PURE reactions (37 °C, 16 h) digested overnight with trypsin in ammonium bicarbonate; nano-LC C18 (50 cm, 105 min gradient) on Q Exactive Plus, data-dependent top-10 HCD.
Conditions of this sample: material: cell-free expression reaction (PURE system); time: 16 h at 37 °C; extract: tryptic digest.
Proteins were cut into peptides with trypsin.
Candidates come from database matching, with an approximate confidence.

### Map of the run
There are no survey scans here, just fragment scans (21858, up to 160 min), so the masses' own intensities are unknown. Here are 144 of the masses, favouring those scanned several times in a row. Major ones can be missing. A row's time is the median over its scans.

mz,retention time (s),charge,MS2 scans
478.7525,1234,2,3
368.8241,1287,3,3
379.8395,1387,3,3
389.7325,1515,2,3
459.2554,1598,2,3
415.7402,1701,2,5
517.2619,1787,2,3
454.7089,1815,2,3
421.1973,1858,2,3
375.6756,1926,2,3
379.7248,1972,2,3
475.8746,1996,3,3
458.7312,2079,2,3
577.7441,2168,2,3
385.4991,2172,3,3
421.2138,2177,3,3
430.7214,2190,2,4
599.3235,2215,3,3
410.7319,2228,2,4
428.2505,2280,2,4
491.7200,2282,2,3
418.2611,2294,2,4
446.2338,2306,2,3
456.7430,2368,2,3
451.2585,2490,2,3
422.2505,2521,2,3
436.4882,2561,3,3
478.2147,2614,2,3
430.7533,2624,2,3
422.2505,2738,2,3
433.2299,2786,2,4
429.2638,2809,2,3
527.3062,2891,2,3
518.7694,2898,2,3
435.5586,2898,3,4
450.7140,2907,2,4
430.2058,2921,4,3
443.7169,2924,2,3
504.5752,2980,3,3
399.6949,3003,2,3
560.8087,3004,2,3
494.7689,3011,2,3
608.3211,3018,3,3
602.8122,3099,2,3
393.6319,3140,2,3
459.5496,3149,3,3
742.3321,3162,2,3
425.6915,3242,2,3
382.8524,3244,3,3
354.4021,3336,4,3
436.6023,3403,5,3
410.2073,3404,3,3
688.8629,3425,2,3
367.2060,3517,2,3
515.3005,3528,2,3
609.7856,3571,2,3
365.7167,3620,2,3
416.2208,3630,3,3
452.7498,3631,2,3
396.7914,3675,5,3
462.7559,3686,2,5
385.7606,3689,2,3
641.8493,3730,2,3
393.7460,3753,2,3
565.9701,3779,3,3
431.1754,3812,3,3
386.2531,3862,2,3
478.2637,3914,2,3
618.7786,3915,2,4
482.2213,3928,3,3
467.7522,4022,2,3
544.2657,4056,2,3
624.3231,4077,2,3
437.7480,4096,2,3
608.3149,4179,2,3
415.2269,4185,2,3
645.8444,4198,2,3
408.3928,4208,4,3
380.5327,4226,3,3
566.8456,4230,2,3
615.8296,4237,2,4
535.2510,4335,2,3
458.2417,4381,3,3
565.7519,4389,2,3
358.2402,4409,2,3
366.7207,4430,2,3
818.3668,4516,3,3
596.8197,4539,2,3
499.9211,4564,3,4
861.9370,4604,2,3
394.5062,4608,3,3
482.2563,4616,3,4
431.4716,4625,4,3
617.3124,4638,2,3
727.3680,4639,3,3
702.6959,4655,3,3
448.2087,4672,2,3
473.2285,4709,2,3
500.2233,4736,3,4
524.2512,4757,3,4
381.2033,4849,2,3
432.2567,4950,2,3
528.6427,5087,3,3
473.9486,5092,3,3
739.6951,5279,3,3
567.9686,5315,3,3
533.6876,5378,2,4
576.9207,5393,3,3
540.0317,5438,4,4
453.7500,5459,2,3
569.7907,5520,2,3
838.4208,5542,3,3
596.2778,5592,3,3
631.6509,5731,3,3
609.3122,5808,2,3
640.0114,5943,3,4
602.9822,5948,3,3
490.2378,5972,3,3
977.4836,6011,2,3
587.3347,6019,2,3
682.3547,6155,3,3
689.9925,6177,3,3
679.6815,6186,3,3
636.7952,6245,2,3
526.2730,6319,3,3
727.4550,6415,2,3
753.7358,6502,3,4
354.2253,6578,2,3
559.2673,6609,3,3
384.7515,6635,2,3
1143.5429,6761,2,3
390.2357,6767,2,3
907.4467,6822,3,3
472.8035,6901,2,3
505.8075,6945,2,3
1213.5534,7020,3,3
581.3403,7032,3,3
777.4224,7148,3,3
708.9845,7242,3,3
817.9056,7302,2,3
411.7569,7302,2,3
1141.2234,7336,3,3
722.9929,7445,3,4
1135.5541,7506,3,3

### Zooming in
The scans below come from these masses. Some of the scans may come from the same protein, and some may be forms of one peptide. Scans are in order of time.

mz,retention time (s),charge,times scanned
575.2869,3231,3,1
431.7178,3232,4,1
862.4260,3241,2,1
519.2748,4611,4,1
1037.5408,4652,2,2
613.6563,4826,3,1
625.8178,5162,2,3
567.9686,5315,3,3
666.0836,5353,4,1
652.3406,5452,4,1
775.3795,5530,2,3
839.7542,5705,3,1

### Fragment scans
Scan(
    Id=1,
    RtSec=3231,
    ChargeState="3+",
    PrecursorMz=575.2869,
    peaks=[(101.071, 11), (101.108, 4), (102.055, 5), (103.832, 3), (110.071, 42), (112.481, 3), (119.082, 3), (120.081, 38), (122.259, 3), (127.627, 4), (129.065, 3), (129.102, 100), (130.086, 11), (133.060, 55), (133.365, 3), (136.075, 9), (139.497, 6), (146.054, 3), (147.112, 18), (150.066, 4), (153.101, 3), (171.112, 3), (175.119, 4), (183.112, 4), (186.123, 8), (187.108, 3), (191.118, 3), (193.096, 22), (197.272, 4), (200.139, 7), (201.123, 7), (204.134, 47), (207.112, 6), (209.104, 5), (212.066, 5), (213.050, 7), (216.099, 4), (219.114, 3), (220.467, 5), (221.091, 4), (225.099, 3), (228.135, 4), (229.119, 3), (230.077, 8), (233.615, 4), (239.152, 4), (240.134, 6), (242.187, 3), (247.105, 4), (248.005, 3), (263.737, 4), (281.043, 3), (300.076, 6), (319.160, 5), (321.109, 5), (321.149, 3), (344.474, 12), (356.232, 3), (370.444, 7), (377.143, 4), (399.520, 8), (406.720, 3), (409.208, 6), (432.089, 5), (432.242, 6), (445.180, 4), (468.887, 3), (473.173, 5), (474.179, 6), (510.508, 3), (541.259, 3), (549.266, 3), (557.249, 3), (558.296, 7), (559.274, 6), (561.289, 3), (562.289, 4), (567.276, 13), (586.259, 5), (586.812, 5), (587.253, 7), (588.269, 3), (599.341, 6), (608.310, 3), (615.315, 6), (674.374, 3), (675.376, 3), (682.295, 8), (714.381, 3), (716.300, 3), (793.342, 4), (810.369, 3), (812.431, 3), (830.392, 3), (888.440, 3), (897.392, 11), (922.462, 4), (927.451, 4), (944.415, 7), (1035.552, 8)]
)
Rank 1: KQVSDGVAHIHASFNN
Confidence in the match: almost certain, 99%
Close rivals: none in contention
From: Small ribosomal subunit protein uS11 (rpsK, P0A7S1, Escherichia coli)
Peaks accounted for: 101.071 is imm(Q), 101.108 is a1, 110.071 is imm(H), 120.081 is b2-H2O++, 133.060 is y1, 228.135 is internal GVA, 230.077 is y2-NH3, 239.152 is b2-H2O, 240.134 is b2-NH3, 247.105 is y2, 356.232 is b3, 377.143 is y3-NH3, 541.259 is b5-NH3, 558.296 is b5, 586.812 is b11++, 615.315 is b6, 714.381 is b7, 922.462 is b9, 1035.552 is b10

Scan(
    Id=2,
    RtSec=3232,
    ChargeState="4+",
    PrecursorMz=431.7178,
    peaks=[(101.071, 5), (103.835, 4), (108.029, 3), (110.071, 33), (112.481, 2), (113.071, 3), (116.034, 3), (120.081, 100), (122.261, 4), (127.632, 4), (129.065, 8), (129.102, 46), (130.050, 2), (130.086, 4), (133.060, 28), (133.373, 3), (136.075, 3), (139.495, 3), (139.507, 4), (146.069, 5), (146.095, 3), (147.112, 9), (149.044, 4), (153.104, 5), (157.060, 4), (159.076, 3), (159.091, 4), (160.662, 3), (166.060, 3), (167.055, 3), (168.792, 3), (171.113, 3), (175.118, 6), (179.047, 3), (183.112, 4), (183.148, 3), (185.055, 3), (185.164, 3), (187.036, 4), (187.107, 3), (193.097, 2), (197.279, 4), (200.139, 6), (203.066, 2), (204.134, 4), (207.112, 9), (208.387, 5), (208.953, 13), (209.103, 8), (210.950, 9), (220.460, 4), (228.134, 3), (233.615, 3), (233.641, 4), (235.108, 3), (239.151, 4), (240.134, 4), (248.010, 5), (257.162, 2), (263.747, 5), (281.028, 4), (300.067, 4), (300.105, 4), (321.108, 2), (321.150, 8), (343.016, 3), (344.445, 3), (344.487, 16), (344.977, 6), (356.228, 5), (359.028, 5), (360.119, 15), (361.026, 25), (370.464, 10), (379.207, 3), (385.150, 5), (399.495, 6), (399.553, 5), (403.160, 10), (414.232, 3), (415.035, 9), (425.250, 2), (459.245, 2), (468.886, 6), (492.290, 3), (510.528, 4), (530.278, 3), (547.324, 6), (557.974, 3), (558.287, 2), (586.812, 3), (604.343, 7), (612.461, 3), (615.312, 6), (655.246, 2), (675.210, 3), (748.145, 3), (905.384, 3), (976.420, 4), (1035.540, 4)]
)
The same neutral mass as scan 1, in a different charge state and at about the same time. Recurring here: that scan's b3, b5, b6, b10, b11++ and y1.
Rank 1: KQVSDGVAHIHASFNN
Confidence in the match: more likely than not, 80%
Close rivals: none in contention
From: Small ribosomal subunit protein uS11 (rpsK, P0A7S1, Escherichia coli), if the peptide is right
Peaks accounted for: 101.071 is imm(Q), 110.071 is imm(H), 116.034 is y1-NH3, 120.081 is b2-H2O++, 133.060 is y1, 228.134 is internal GVA, 239.151 is b2-H2O, 240.134 is b2-NH3, 257.162 is b2, 356.228 is b3, 425.250 is b4-H2O, 459.245 is internal AHIH, 558.287 is b5, 586.812 is b11++, 615.312 is b6, 1035.540 is b10

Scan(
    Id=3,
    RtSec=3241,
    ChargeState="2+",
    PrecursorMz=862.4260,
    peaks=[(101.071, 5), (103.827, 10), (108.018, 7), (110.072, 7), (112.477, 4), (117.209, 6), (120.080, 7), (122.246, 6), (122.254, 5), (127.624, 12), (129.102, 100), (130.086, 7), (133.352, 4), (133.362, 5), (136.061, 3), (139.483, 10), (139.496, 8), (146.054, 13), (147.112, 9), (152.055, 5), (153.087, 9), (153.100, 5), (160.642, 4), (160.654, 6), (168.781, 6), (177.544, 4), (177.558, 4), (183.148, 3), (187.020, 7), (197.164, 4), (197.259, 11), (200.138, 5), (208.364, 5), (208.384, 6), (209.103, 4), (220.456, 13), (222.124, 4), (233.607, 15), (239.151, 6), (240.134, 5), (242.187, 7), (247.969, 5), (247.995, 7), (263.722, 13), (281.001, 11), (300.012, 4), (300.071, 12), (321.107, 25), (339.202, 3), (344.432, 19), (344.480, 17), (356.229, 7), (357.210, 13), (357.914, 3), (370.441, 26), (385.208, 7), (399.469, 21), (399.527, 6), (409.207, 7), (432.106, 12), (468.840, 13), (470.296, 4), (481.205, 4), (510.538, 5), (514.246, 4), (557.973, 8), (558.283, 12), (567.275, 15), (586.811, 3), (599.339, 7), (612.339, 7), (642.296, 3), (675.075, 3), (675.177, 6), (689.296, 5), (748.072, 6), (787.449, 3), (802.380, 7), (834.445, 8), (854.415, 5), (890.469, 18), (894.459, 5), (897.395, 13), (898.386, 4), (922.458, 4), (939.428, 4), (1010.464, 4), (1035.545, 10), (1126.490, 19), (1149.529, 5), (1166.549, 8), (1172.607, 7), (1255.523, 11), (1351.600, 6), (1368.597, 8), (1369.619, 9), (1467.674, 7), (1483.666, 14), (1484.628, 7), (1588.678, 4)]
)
The same neutral mass as scan 1, at another charge and at about the same time. The peaks in common include that scan's b3, b5, b9, b10 and b11++.
Rank 1: KQVSDGVAHIHASFNN
Confidence in the match: highly likely, 90%
Close rivals: none in contention
From: Small ribosomal subunit protein uS11 (rpsK, P0A7S1, Escherichia coli)
Peaks accounted for: 101.071 is imm(Q), 110.072 is imm(H), 120.080 is imm(F), 239.151 is b2-H2O, 240.134 is b2-NH3, 339.202 is b3-NH3, 356.229 is b3, 481.205 is y4, 558.283 is b5, 586.811 is b11++, 689.296 is y6, 802.380 is y7, 922.458 is b9, 939.428 is y8, 1010.464 is y9, 1035.545 is b10, 1149.529 is y11-NH3, 1166.549 is y11, 1172.607 is b11, 1351.600 is y13-NH3, 1368.597 is y13, 1467.674 is y14

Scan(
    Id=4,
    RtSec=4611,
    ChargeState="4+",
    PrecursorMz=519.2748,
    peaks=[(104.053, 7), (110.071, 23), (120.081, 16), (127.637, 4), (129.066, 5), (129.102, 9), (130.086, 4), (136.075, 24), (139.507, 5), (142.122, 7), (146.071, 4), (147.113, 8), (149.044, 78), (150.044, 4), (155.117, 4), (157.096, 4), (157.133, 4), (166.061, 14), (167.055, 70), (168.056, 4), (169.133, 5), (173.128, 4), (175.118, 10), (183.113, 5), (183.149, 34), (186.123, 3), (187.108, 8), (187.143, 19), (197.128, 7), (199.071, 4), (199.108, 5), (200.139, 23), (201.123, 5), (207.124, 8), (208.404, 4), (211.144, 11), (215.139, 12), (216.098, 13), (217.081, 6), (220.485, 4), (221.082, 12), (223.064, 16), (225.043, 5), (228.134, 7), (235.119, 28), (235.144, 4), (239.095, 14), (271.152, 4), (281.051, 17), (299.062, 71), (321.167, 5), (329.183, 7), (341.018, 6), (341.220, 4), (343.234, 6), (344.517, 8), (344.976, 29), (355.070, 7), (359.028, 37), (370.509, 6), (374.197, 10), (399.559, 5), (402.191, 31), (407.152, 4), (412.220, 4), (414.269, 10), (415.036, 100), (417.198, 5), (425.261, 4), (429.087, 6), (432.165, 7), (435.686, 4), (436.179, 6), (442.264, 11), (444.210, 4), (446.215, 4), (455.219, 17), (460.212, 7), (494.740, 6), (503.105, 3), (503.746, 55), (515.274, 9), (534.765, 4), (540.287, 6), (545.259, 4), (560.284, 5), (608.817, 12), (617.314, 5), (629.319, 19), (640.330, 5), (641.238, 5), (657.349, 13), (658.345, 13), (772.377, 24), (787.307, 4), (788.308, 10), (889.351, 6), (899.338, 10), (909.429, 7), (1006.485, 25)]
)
Rank 1: ITNITDVTPIPHN[Deamidated]GCRPPK
Confidence in the match: almost certain, 99%
Close rivals: none in contention
From: Small ribosomal subunit protein uS11 (rpsK, P0A7S1, Escherichia coli)
Peaks accounted for: 110.071 is imm(H), 129.102 is y1-H2O, 130.086 is y1-NH3, 147.113 is y1, 187.143 is a2, 197.128 is b2-H2O, 215.139 is b2, 329.183 is b3, 341.220 is y3, 414.269 is a4, 417.198 is internal TDVT, 432.165 is internal N[Deamidated]GCR, 442.264 is b4, 444.210 is internal NITD, 455.219 is y8++, 503.746 is y9++, 560.284 is y10++, 608.817 is y11++, 640.330 is b6-H2O, 657.349 is y6, 658.345 is b6, 772.377 is y7, 909.429 is y8, 1006.485 is y9

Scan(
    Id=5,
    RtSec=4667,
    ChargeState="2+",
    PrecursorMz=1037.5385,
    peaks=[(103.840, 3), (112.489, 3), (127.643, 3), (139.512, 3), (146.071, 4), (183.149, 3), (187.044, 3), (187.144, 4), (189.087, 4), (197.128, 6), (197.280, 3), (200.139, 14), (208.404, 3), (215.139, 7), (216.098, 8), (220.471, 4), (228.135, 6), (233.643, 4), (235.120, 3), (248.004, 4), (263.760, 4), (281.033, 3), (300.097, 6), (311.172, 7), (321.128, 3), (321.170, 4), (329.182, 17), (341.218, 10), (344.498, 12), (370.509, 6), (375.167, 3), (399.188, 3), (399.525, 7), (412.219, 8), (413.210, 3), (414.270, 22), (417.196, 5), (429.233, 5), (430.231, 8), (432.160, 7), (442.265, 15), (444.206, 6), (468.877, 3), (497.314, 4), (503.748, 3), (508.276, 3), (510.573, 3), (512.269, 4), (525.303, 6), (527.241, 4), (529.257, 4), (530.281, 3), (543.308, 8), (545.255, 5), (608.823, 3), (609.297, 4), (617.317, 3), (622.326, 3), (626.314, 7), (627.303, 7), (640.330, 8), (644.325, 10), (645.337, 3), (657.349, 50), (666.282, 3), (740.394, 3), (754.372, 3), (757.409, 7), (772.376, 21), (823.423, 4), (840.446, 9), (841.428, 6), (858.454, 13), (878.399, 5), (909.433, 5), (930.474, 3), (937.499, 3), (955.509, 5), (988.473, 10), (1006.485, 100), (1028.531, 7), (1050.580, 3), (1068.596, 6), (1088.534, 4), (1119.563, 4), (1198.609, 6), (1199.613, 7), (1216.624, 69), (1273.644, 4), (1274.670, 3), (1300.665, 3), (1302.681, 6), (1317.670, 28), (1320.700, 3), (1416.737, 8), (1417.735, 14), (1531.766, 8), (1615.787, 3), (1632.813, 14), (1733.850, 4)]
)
The same neutral mass as scan 4, at another charge. Shared peaks include that scan's b3, b4, y3, y6, y7, y8, y9 and y9++.
Rank 1: ITNITDVTPIPHN[Deamidated]GCRPPK
Confidence in the match: almost certain, 99%
Close rivals: none in contention
From: Small ribosomal subunit protein uS11 (rpsK, P0A7S1, Escherichia coli)
Peaks accounted for: 187.144 is a2, 197.128 is b2-H2O, 200.139 is internal NI-CO, 215.139 is b2, 216.098 is internal TN, 228.135 is internal NI, 235.120 is internal PH, 311.172 is b3-H2O, 329.182 is b3, 341.218 is y3, 414.270 is a4, 417.196 is internal TDVT, 429.233 is internal ITDV, 430.231 is internal TNIT, 442.265 is b4, 444.206 is internal NITD, 497.314 is y4, 503.748 is y9++, 525.303 is b5-H2O, 543.308 is b5, 640.330 is b6-H2O, 657.349 is y6, 757.409 is b7, 772.376 is y7, 840.446 is b8-H2O, 841.428 is b8-NH3, 858.454 is b8, 909.433 is y8, 930.474 is y17++, 937.499 is b9-H2O, 955.509 is b9, 1006.485 is y9, 1028.531 is p-H2O++, 1050.580 is b10-H2O, 1068.596 is b10, 1119.563 is y10, 1216.624 is y11, 1317.670 is y12, 1416.737 is y13, 1417.735 is b13, 1531.766 is y14, 1615.787 is y15-NH3, 1632.813 is y15, 1733.850 is b16

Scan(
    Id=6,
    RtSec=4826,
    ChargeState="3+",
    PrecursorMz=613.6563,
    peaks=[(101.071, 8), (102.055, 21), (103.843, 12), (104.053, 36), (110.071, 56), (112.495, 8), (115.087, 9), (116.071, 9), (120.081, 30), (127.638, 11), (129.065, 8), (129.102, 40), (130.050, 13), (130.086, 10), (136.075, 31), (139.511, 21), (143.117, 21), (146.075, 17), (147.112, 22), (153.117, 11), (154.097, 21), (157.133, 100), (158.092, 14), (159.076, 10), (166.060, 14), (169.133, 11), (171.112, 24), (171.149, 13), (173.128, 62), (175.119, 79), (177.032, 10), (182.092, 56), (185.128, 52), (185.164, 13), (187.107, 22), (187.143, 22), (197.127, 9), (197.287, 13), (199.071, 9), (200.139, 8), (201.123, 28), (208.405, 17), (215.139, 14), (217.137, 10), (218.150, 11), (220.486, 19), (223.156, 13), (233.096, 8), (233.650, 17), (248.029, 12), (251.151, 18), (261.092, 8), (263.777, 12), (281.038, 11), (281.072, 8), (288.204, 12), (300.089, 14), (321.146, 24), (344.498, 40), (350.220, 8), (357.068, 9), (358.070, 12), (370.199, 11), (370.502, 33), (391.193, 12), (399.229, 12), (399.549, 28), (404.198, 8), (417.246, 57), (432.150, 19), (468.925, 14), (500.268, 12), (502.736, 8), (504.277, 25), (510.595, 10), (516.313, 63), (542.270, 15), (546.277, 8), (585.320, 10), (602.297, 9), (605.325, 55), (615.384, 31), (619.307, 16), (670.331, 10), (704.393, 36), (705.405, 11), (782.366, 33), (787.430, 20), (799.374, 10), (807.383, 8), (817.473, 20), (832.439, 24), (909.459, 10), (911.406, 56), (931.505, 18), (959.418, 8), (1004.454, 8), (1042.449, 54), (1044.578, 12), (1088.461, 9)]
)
Rank 1: HIHASFNNTIVTITDR
Confidence in the match: almost certain, 99%
Close rivals: none in contention
From: Small ribosomal subunit protein uS11 (rpsK, P0A7S1, Escherichia coli)
Peaks accounted for: 110.071 is imm(H), 120.081 is imm(F), 158.092 is y1-NH3, 175.119 is y1, 223.156 is a2, 251.151 is b2, 370.199 is b3-H2O, 391.193 is y3, 404.198 is b7++, 502.736 is b9-H2O++, 504.277 is y4, 546.277 is b5, 605.325 is y5, 704.393 is y6, 807.383 is b7, 817.473 is y7

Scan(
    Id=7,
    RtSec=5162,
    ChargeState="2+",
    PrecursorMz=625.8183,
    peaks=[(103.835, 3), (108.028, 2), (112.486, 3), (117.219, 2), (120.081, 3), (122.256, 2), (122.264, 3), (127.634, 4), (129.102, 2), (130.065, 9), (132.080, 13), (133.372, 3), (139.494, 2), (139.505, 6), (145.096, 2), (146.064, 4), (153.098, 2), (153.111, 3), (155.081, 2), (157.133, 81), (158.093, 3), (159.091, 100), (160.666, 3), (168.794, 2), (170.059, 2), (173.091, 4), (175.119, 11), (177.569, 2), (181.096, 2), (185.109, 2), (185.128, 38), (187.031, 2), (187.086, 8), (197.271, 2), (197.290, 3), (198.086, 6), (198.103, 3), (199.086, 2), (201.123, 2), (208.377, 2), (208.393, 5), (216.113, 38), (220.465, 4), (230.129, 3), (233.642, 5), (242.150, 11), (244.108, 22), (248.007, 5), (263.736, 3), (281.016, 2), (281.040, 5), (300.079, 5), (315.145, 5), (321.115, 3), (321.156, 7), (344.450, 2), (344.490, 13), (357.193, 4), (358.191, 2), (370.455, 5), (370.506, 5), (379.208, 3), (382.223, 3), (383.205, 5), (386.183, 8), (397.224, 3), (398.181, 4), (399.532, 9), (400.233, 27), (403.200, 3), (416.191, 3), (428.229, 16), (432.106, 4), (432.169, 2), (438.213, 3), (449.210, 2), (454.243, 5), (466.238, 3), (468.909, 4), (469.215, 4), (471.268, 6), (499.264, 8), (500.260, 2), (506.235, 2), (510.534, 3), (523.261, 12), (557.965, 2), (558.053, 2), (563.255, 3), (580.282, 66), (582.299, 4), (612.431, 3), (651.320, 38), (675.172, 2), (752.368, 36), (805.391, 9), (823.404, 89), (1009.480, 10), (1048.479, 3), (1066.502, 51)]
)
Rank 1: ALGWATAGGSGFR
Confidence in the match: almost certain, 99%
Close rivals: none in contention
From: Small ribosomal subunit protein uS11 (rpsK, P0A7S1, Escherichia coli)
Peaks accounted for: 120.081 is imm(F), 145.096 is internal AT-CO, 155.081 is internal AT-H2O, 157.133 is a2, 158.093 is y1-NH3, 159.091 is imm(W), 173.091 is internal AT, 175.119 is y1, 185.128 is b2, 216.113 is internal GW-CO, 242.150 is b3, 244.108 is internal GW, 315.145 is internal GWA, 357.193 is internal LGW, 379.208 is y3, 400.233 is a4, 403.200 is y9-H2O++, 416.191 is internal GWAT, 428.229 is b4, 449.210 is y4-NH3, 466.238 is y4, 471.268 is a5, 499.264 is b5, 506.235 is y5-NH3, 523.261 is y5, 563.255 is y6-NH3, 580.282 is y6, 582.299 is b6-H2O, 651.320 is y7, 752.368 is y8, 805.391 is y9-H2O, 823.404 is y9, 1009.480 is y10, 1066.502 is y11

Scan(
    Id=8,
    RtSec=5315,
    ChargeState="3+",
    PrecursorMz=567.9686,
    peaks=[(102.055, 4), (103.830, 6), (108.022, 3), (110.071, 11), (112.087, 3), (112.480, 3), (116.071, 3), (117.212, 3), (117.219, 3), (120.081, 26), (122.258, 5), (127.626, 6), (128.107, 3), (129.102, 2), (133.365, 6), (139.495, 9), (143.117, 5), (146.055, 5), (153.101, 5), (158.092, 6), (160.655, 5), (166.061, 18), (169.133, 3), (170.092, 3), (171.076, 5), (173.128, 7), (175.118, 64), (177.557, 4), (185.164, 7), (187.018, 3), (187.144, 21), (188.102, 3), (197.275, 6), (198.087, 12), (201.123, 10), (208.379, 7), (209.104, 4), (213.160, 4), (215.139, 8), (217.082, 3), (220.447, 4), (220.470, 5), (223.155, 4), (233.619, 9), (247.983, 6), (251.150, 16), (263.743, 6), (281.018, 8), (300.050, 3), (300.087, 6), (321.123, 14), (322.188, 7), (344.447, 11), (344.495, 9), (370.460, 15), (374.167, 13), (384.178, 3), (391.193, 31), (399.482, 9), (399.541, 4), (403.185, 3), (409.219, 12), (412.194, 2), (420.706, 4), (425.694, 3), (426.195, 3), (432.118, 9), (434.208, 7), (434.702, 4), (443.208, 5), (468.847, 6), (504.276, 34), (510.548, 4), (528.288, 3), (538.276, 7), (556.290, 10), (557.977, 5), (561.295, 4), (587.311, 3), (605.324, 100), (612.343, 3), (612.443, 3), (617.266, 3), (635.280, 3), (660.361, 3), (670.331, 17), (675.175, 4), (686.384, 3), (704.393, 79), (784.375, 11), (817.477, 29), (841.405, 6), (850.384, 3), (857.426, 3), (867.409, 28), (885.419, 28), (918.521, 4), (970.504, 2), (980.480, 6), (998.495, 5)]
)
Relative to scan 6, the neutral mass is about 137.06 Da lighter. Shared peaks include that scan's y1, y3, y4, y5, y6 and y7. Moved by the same mass: that scan's b5 to 409.219 (b4 here), b7 to 670.331 (b6 here).
Rank 1: IHASFNNTIVTITDR
Confidence in the match: almost certain, 99%
Close rivals: none in contention
From: Small ribosomal subunit protein uS11 (rpsK, P0A7S1, Escherichia coli)
Peaks accounted for: 110.071 is imm(H), 112.087 is imm(R-NH3), 120.081 is imm(F), 158.092 is y1-NH3, 173.128 is internal VT-CO, 175.118 is y1, 185.164 is internal IV-CO, 187.144 is internal TI-CO, 201.123 is internal VT, 209.104 is internal HA, 213.160 is internal IV, 215.139 is internal TI, 217.082 is internal TD, 223.155 is a2, 251.150 is b2, 322.188 is b3, 374.167 is y3-NH3, 384.178 is b7-NH3++, 391.193 is y3, 409.219 is b4, 434.208 is b8-H2O++, 434.702 is b8-NH3++, 443.208 is b8++, 504.276 is y4, 538.276 is b5-H2O, 556.290 is b5, 587.311 is y5-H2O, 605.324 is y5, 670.331 is b6, 686.384 is y6-H2O, 704.393 is y6, 784.375 is b7, 817.477 is y7, 857.426 is a8, 867.409 is b8-H2O, 885.419 is b8, 918.521 is y8, 970.504 is a9, 998.495 is b9

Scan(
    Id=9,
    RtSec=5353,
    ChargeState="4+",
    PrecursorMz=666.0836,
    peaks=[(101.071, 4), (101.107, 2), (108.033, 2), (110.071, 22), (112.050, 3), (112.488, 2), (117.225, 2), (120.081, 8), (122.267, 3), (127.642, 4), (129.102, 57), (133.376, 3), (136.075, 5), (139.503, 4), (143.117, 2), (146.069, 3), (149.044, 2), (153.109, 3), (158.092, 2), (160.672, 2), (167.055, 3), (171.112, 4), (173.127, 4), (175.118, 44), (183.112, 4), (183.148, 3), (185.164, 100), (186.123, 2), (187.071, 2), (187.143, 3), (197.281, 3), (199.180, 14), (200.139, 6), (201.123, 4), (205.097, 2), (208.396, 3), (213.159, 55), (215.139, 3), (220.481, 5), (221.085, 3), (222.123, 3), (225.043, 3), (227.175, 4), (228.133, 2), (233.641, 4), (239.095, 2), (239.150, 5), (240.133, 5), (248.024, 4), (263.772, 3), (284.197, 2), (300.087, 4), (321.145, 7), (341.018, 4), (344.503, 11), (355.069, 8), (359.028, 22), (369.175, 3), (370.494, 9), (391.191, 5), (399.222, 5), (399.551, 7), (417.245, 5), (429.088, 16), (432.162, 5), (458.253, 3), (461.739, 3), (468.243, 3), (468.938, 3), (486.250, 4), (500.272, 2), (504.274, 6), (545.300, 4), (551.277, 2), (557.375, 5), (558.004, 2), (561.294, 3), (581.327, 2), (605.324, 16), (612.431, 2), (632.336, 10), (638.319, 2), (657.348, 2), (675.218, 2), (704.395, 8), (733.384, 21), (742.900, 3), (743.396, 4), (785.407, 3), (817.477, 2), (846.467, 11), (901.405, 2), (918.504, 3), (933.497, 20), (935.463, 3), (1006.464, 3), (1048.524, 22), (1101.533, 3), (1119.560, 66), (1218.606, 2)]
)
Rank 1: unidentified

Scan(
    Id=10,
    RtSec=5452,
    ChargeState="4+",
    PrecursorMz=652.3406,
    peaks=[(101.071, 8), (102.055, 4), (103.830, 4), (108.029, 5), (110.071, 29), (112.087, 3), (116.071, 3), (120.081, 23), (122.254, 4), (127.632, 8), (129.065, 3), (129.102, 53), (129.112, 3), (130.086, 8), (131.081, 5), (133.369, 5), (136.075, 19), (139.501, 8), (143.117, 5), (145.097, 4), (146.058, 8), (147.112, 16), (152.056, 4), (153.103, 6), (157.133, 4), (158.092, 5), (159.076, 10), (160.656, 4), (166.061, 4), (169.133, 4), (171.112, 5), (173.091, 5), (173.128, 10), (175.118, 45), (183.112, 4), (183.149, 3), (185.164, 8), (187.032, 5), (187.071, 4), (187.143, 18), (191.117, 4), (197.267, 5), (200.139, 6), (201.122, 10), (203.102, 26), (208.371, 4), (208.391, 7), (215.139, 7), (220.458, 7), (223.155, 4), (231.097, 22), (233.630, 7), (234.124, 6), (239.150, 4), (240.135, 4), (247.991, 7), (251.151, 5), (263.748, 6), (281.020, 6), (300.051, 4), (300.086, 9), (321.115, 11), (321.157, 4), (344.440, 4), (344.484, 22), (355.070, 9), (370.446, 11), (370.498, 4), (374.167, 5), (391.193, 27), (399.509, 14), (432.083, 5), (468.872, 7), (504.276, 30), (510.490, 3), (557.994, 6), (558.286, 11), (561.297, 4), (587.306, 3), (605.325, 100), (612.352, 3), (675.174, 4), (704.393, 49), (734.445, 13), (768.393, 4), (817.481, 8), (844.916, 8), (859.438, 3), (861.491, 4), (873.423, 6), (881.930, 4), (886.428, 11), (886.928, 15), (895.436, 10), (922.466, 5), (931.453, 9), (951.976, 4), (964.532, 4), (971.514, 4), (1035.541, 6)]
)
Rank 1: KQVSDGVAHIHASFN[Ammonia-loss]NTIVTITDR
Confidence in the match: less likely, 20%
Close rivals: KQVSDGVAHIHASFNN[Ammonia-loss]TIVTITDR (less likely, 20%)
From: Small ribosomal subunit protein uS11 (rpsK, P0A7S1, Escherichia coli), if the peptide is right
Peaks accounted for (first sequence): 101.071 is imm(Q), 110.071 is imm(H), 112.087 is imm(R-NH3), 120.081 is b2-H2O++, 129.112 is imm(R), 131.081 is internal AS-CO, 143.117 is internal VA-CO, 158.092 is y1-NH3, 159.076 is internal AS, 171.112 is internal VA, 173.128 is internal VT-CO, 175.118 is y1, 183.112 is internal VT-H2O, 187.143 is internal TI-CO, 201.122 is internal VT, 215.139 is internal TI, 223.155 is internal HI-CO, 239.150 is b2-H2O, 240.135 is b2-NH3, 251.151 is internal HI, 374.167 is y3-NH3, 391.193 is y3, 504.276 is y4, 558.286 is b5, 587.306 is y5-H2O, 605.325 is y5, 704.393 is y6, 768.393 is b8-NH3, 817.481 is y7, 844.916 is b16++, 886.428 is b17-H2O++, 886.928 is b17-NH3++, 895.436 is b17++, 922.466 is b9, 951.976 is b18++, 1035.541 is b10

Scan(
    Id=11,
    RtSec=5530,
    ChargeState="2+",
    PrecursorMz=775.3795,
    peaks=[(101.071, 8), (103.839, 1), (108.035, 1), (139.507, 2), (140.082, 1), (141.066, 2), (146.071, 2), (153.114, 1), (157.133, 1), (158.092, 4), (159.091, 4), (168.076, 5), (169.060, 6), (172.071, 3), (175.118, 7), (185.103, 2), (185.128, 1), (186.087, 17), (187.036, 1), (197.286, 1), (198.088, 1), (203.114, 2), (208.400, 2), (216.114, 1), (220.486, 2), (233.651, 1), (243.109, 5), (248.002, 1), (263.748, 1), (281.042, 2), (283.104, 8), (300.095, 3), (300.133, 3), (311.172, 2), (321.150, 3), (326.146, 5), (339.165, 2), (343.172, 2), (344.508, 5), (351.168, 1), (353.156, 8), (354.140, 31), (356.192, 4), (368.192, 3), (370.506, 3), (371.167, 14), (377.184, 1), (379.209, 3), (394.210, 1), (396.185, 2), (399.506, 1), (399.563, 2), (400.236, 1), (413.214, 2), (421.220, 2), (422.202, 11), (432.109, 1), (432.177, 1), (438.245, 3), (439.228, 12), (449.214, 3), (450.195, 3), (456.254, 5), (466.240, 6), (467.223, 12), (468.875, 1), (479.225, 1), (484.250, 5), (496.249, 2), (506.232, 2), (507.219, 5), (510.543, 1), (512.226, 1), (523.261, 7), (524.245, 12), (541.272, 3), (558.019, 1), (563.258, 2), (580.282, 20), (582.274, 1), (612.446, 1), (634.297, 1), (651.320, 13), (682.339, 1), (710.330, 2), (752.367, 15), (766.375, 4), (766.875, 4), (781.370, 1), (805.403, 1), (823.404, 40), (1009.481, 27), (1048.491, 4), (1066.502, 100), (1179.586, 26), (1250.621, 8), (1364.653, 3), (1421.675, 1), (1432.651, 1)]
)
Relative to scan 7, this peptide measures about 299.12 Da heavier. Recurring here: scan 7's y4, y5, y6, y7, y8, y9, y10 and y11. Shifted by that mass: scan 7's b2 to 484.250 (b5 here), b3 to 541.272 (b6 here).
Rank 1: QGNALGWATAGGSGFR
Confidence in the match: almost certain, 99%
Close rivals: none in contention
From: Small ribosomal subunit protein uS11 (rpsK, P0A7S1, Escherichia coli)
Peaks accounted for: 101.071 is a1, 157.133 is internal AL-CO, 158.092 is a2, 159.091 is imm(W), 168.076 is b2-H2O, 169.060 is b2-NH3, 172.071 is internal GN, 175.118 is y1, 185.128 is internal AL, 186.087 is b2, 243.109 is internal GNA, 283.104 is b3-NH3, 300.133 is b3, 343.172 is a4, 353.156 is b4-H2O, 354.140 is b4-NH3, 356.192 is internal GNAL, 371.167 is b4, 379.209 is y3, 449.214 is y4-NH3, 456.254 is a5, 466.240 is y4, 467.223 is b5-NH3, 484.250 is b5, 506.232 is y5-NH3, 523.261 is y5, 524.245 is b6-NH3, 541.272 is b6, 563.258 is y6-NH3, 580.282 is y6, 634.297 is y7-NH3, 651.320 is y7, 710.330 is b7-NH3, 752.367 is y8, 766.375 is p-H2O++, 766.875 is p-H2O++ 13C, 823.404 is y9, 1009.481 is y10, 1048.491 is y11-H2O, 1066.502 is y11, 1179.586 is y12, 1250.621 is y13

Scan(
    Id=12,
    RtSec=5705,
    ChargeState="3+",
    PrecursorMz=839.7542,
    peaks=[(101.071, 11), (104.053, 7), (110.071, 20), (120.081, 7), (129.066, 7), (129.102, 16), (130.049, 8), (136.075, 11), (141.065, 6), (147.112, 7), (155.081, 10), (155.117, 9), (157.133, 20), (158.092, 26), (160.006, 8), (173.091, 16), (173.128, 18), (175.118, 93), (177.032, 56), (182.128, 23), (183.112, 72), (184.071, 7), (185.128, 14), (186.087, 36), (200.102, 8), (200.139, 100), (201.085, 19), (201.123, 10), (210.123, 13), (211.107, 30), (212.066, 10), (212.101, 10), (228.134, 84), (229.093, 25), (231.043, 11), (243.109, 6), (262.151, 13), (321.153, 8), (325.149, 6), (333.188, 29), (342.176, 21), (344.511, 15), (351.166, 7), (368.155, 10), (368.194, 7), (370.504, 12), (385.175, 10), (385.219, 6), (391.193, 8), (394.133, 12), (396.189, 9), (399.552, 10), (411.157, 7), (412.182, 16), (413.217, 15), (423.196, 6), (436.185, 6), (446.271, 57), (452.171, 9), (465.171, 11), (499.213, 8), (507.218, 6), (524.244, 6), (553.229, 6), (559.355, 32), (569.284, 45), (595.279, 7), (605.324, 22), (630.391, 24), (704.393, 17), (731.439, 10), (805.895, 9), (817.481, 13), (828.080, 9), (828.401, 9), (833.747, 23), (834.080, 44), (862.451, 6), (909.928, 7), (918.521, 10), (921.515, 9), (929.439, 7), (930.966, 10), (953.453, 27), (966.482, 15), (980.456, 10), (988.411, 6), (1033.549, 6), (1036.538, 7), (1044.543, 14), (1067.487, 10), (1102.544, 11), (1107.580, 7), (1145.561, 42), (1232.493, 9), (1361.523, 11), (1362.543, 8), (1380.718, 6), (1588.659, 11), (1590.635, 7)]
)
Rank 1: none found

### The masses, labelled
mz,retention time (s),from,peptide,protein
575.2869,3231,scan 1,KQVSDGVAHIHASFNN,rpsK
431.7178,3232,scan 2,KQVSDGVAHIHASFNN (uncertain),"rpsK, if the peptide is right"
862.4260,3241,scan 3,KQVSDGVAHIHASFNN,rpsK
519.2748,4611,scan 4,ITNITDVTPIPHN[Deamidated]GCRPPK,rpsK
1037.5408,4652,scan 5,ITNITDVTPIPHN[Deamidated]GCRPPK,rpsK
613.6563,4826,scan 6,HIHASFNNTIVTITDR,rpsK
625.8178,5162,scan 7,ALGWATAGGSGFR,rpsK
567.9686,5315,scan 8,IHASFNNTIVTITDR,rpsK
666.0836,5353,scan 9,unlabelled,-
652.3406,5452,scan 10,KQVSDGVAHIHASFN[Ammonia-loss]NTIVTITDR (only a guess),"rpsK, if the peptide is right"
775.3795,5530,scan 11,QGNALGWATAGGSGFR,rpsK
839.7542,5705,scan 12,unlabelled,-

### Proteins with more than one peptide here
- Scans 1, 3, 4, 5, 6, 7, 8 and 11: 6 peptides of Small ribosomal subunit protein uS11 (rpsK, P0A7S1, Escherichia coli). These scans cover residues 14-53 and 107-125 of its 129 residues. Scans 2 and 10 may belong here too.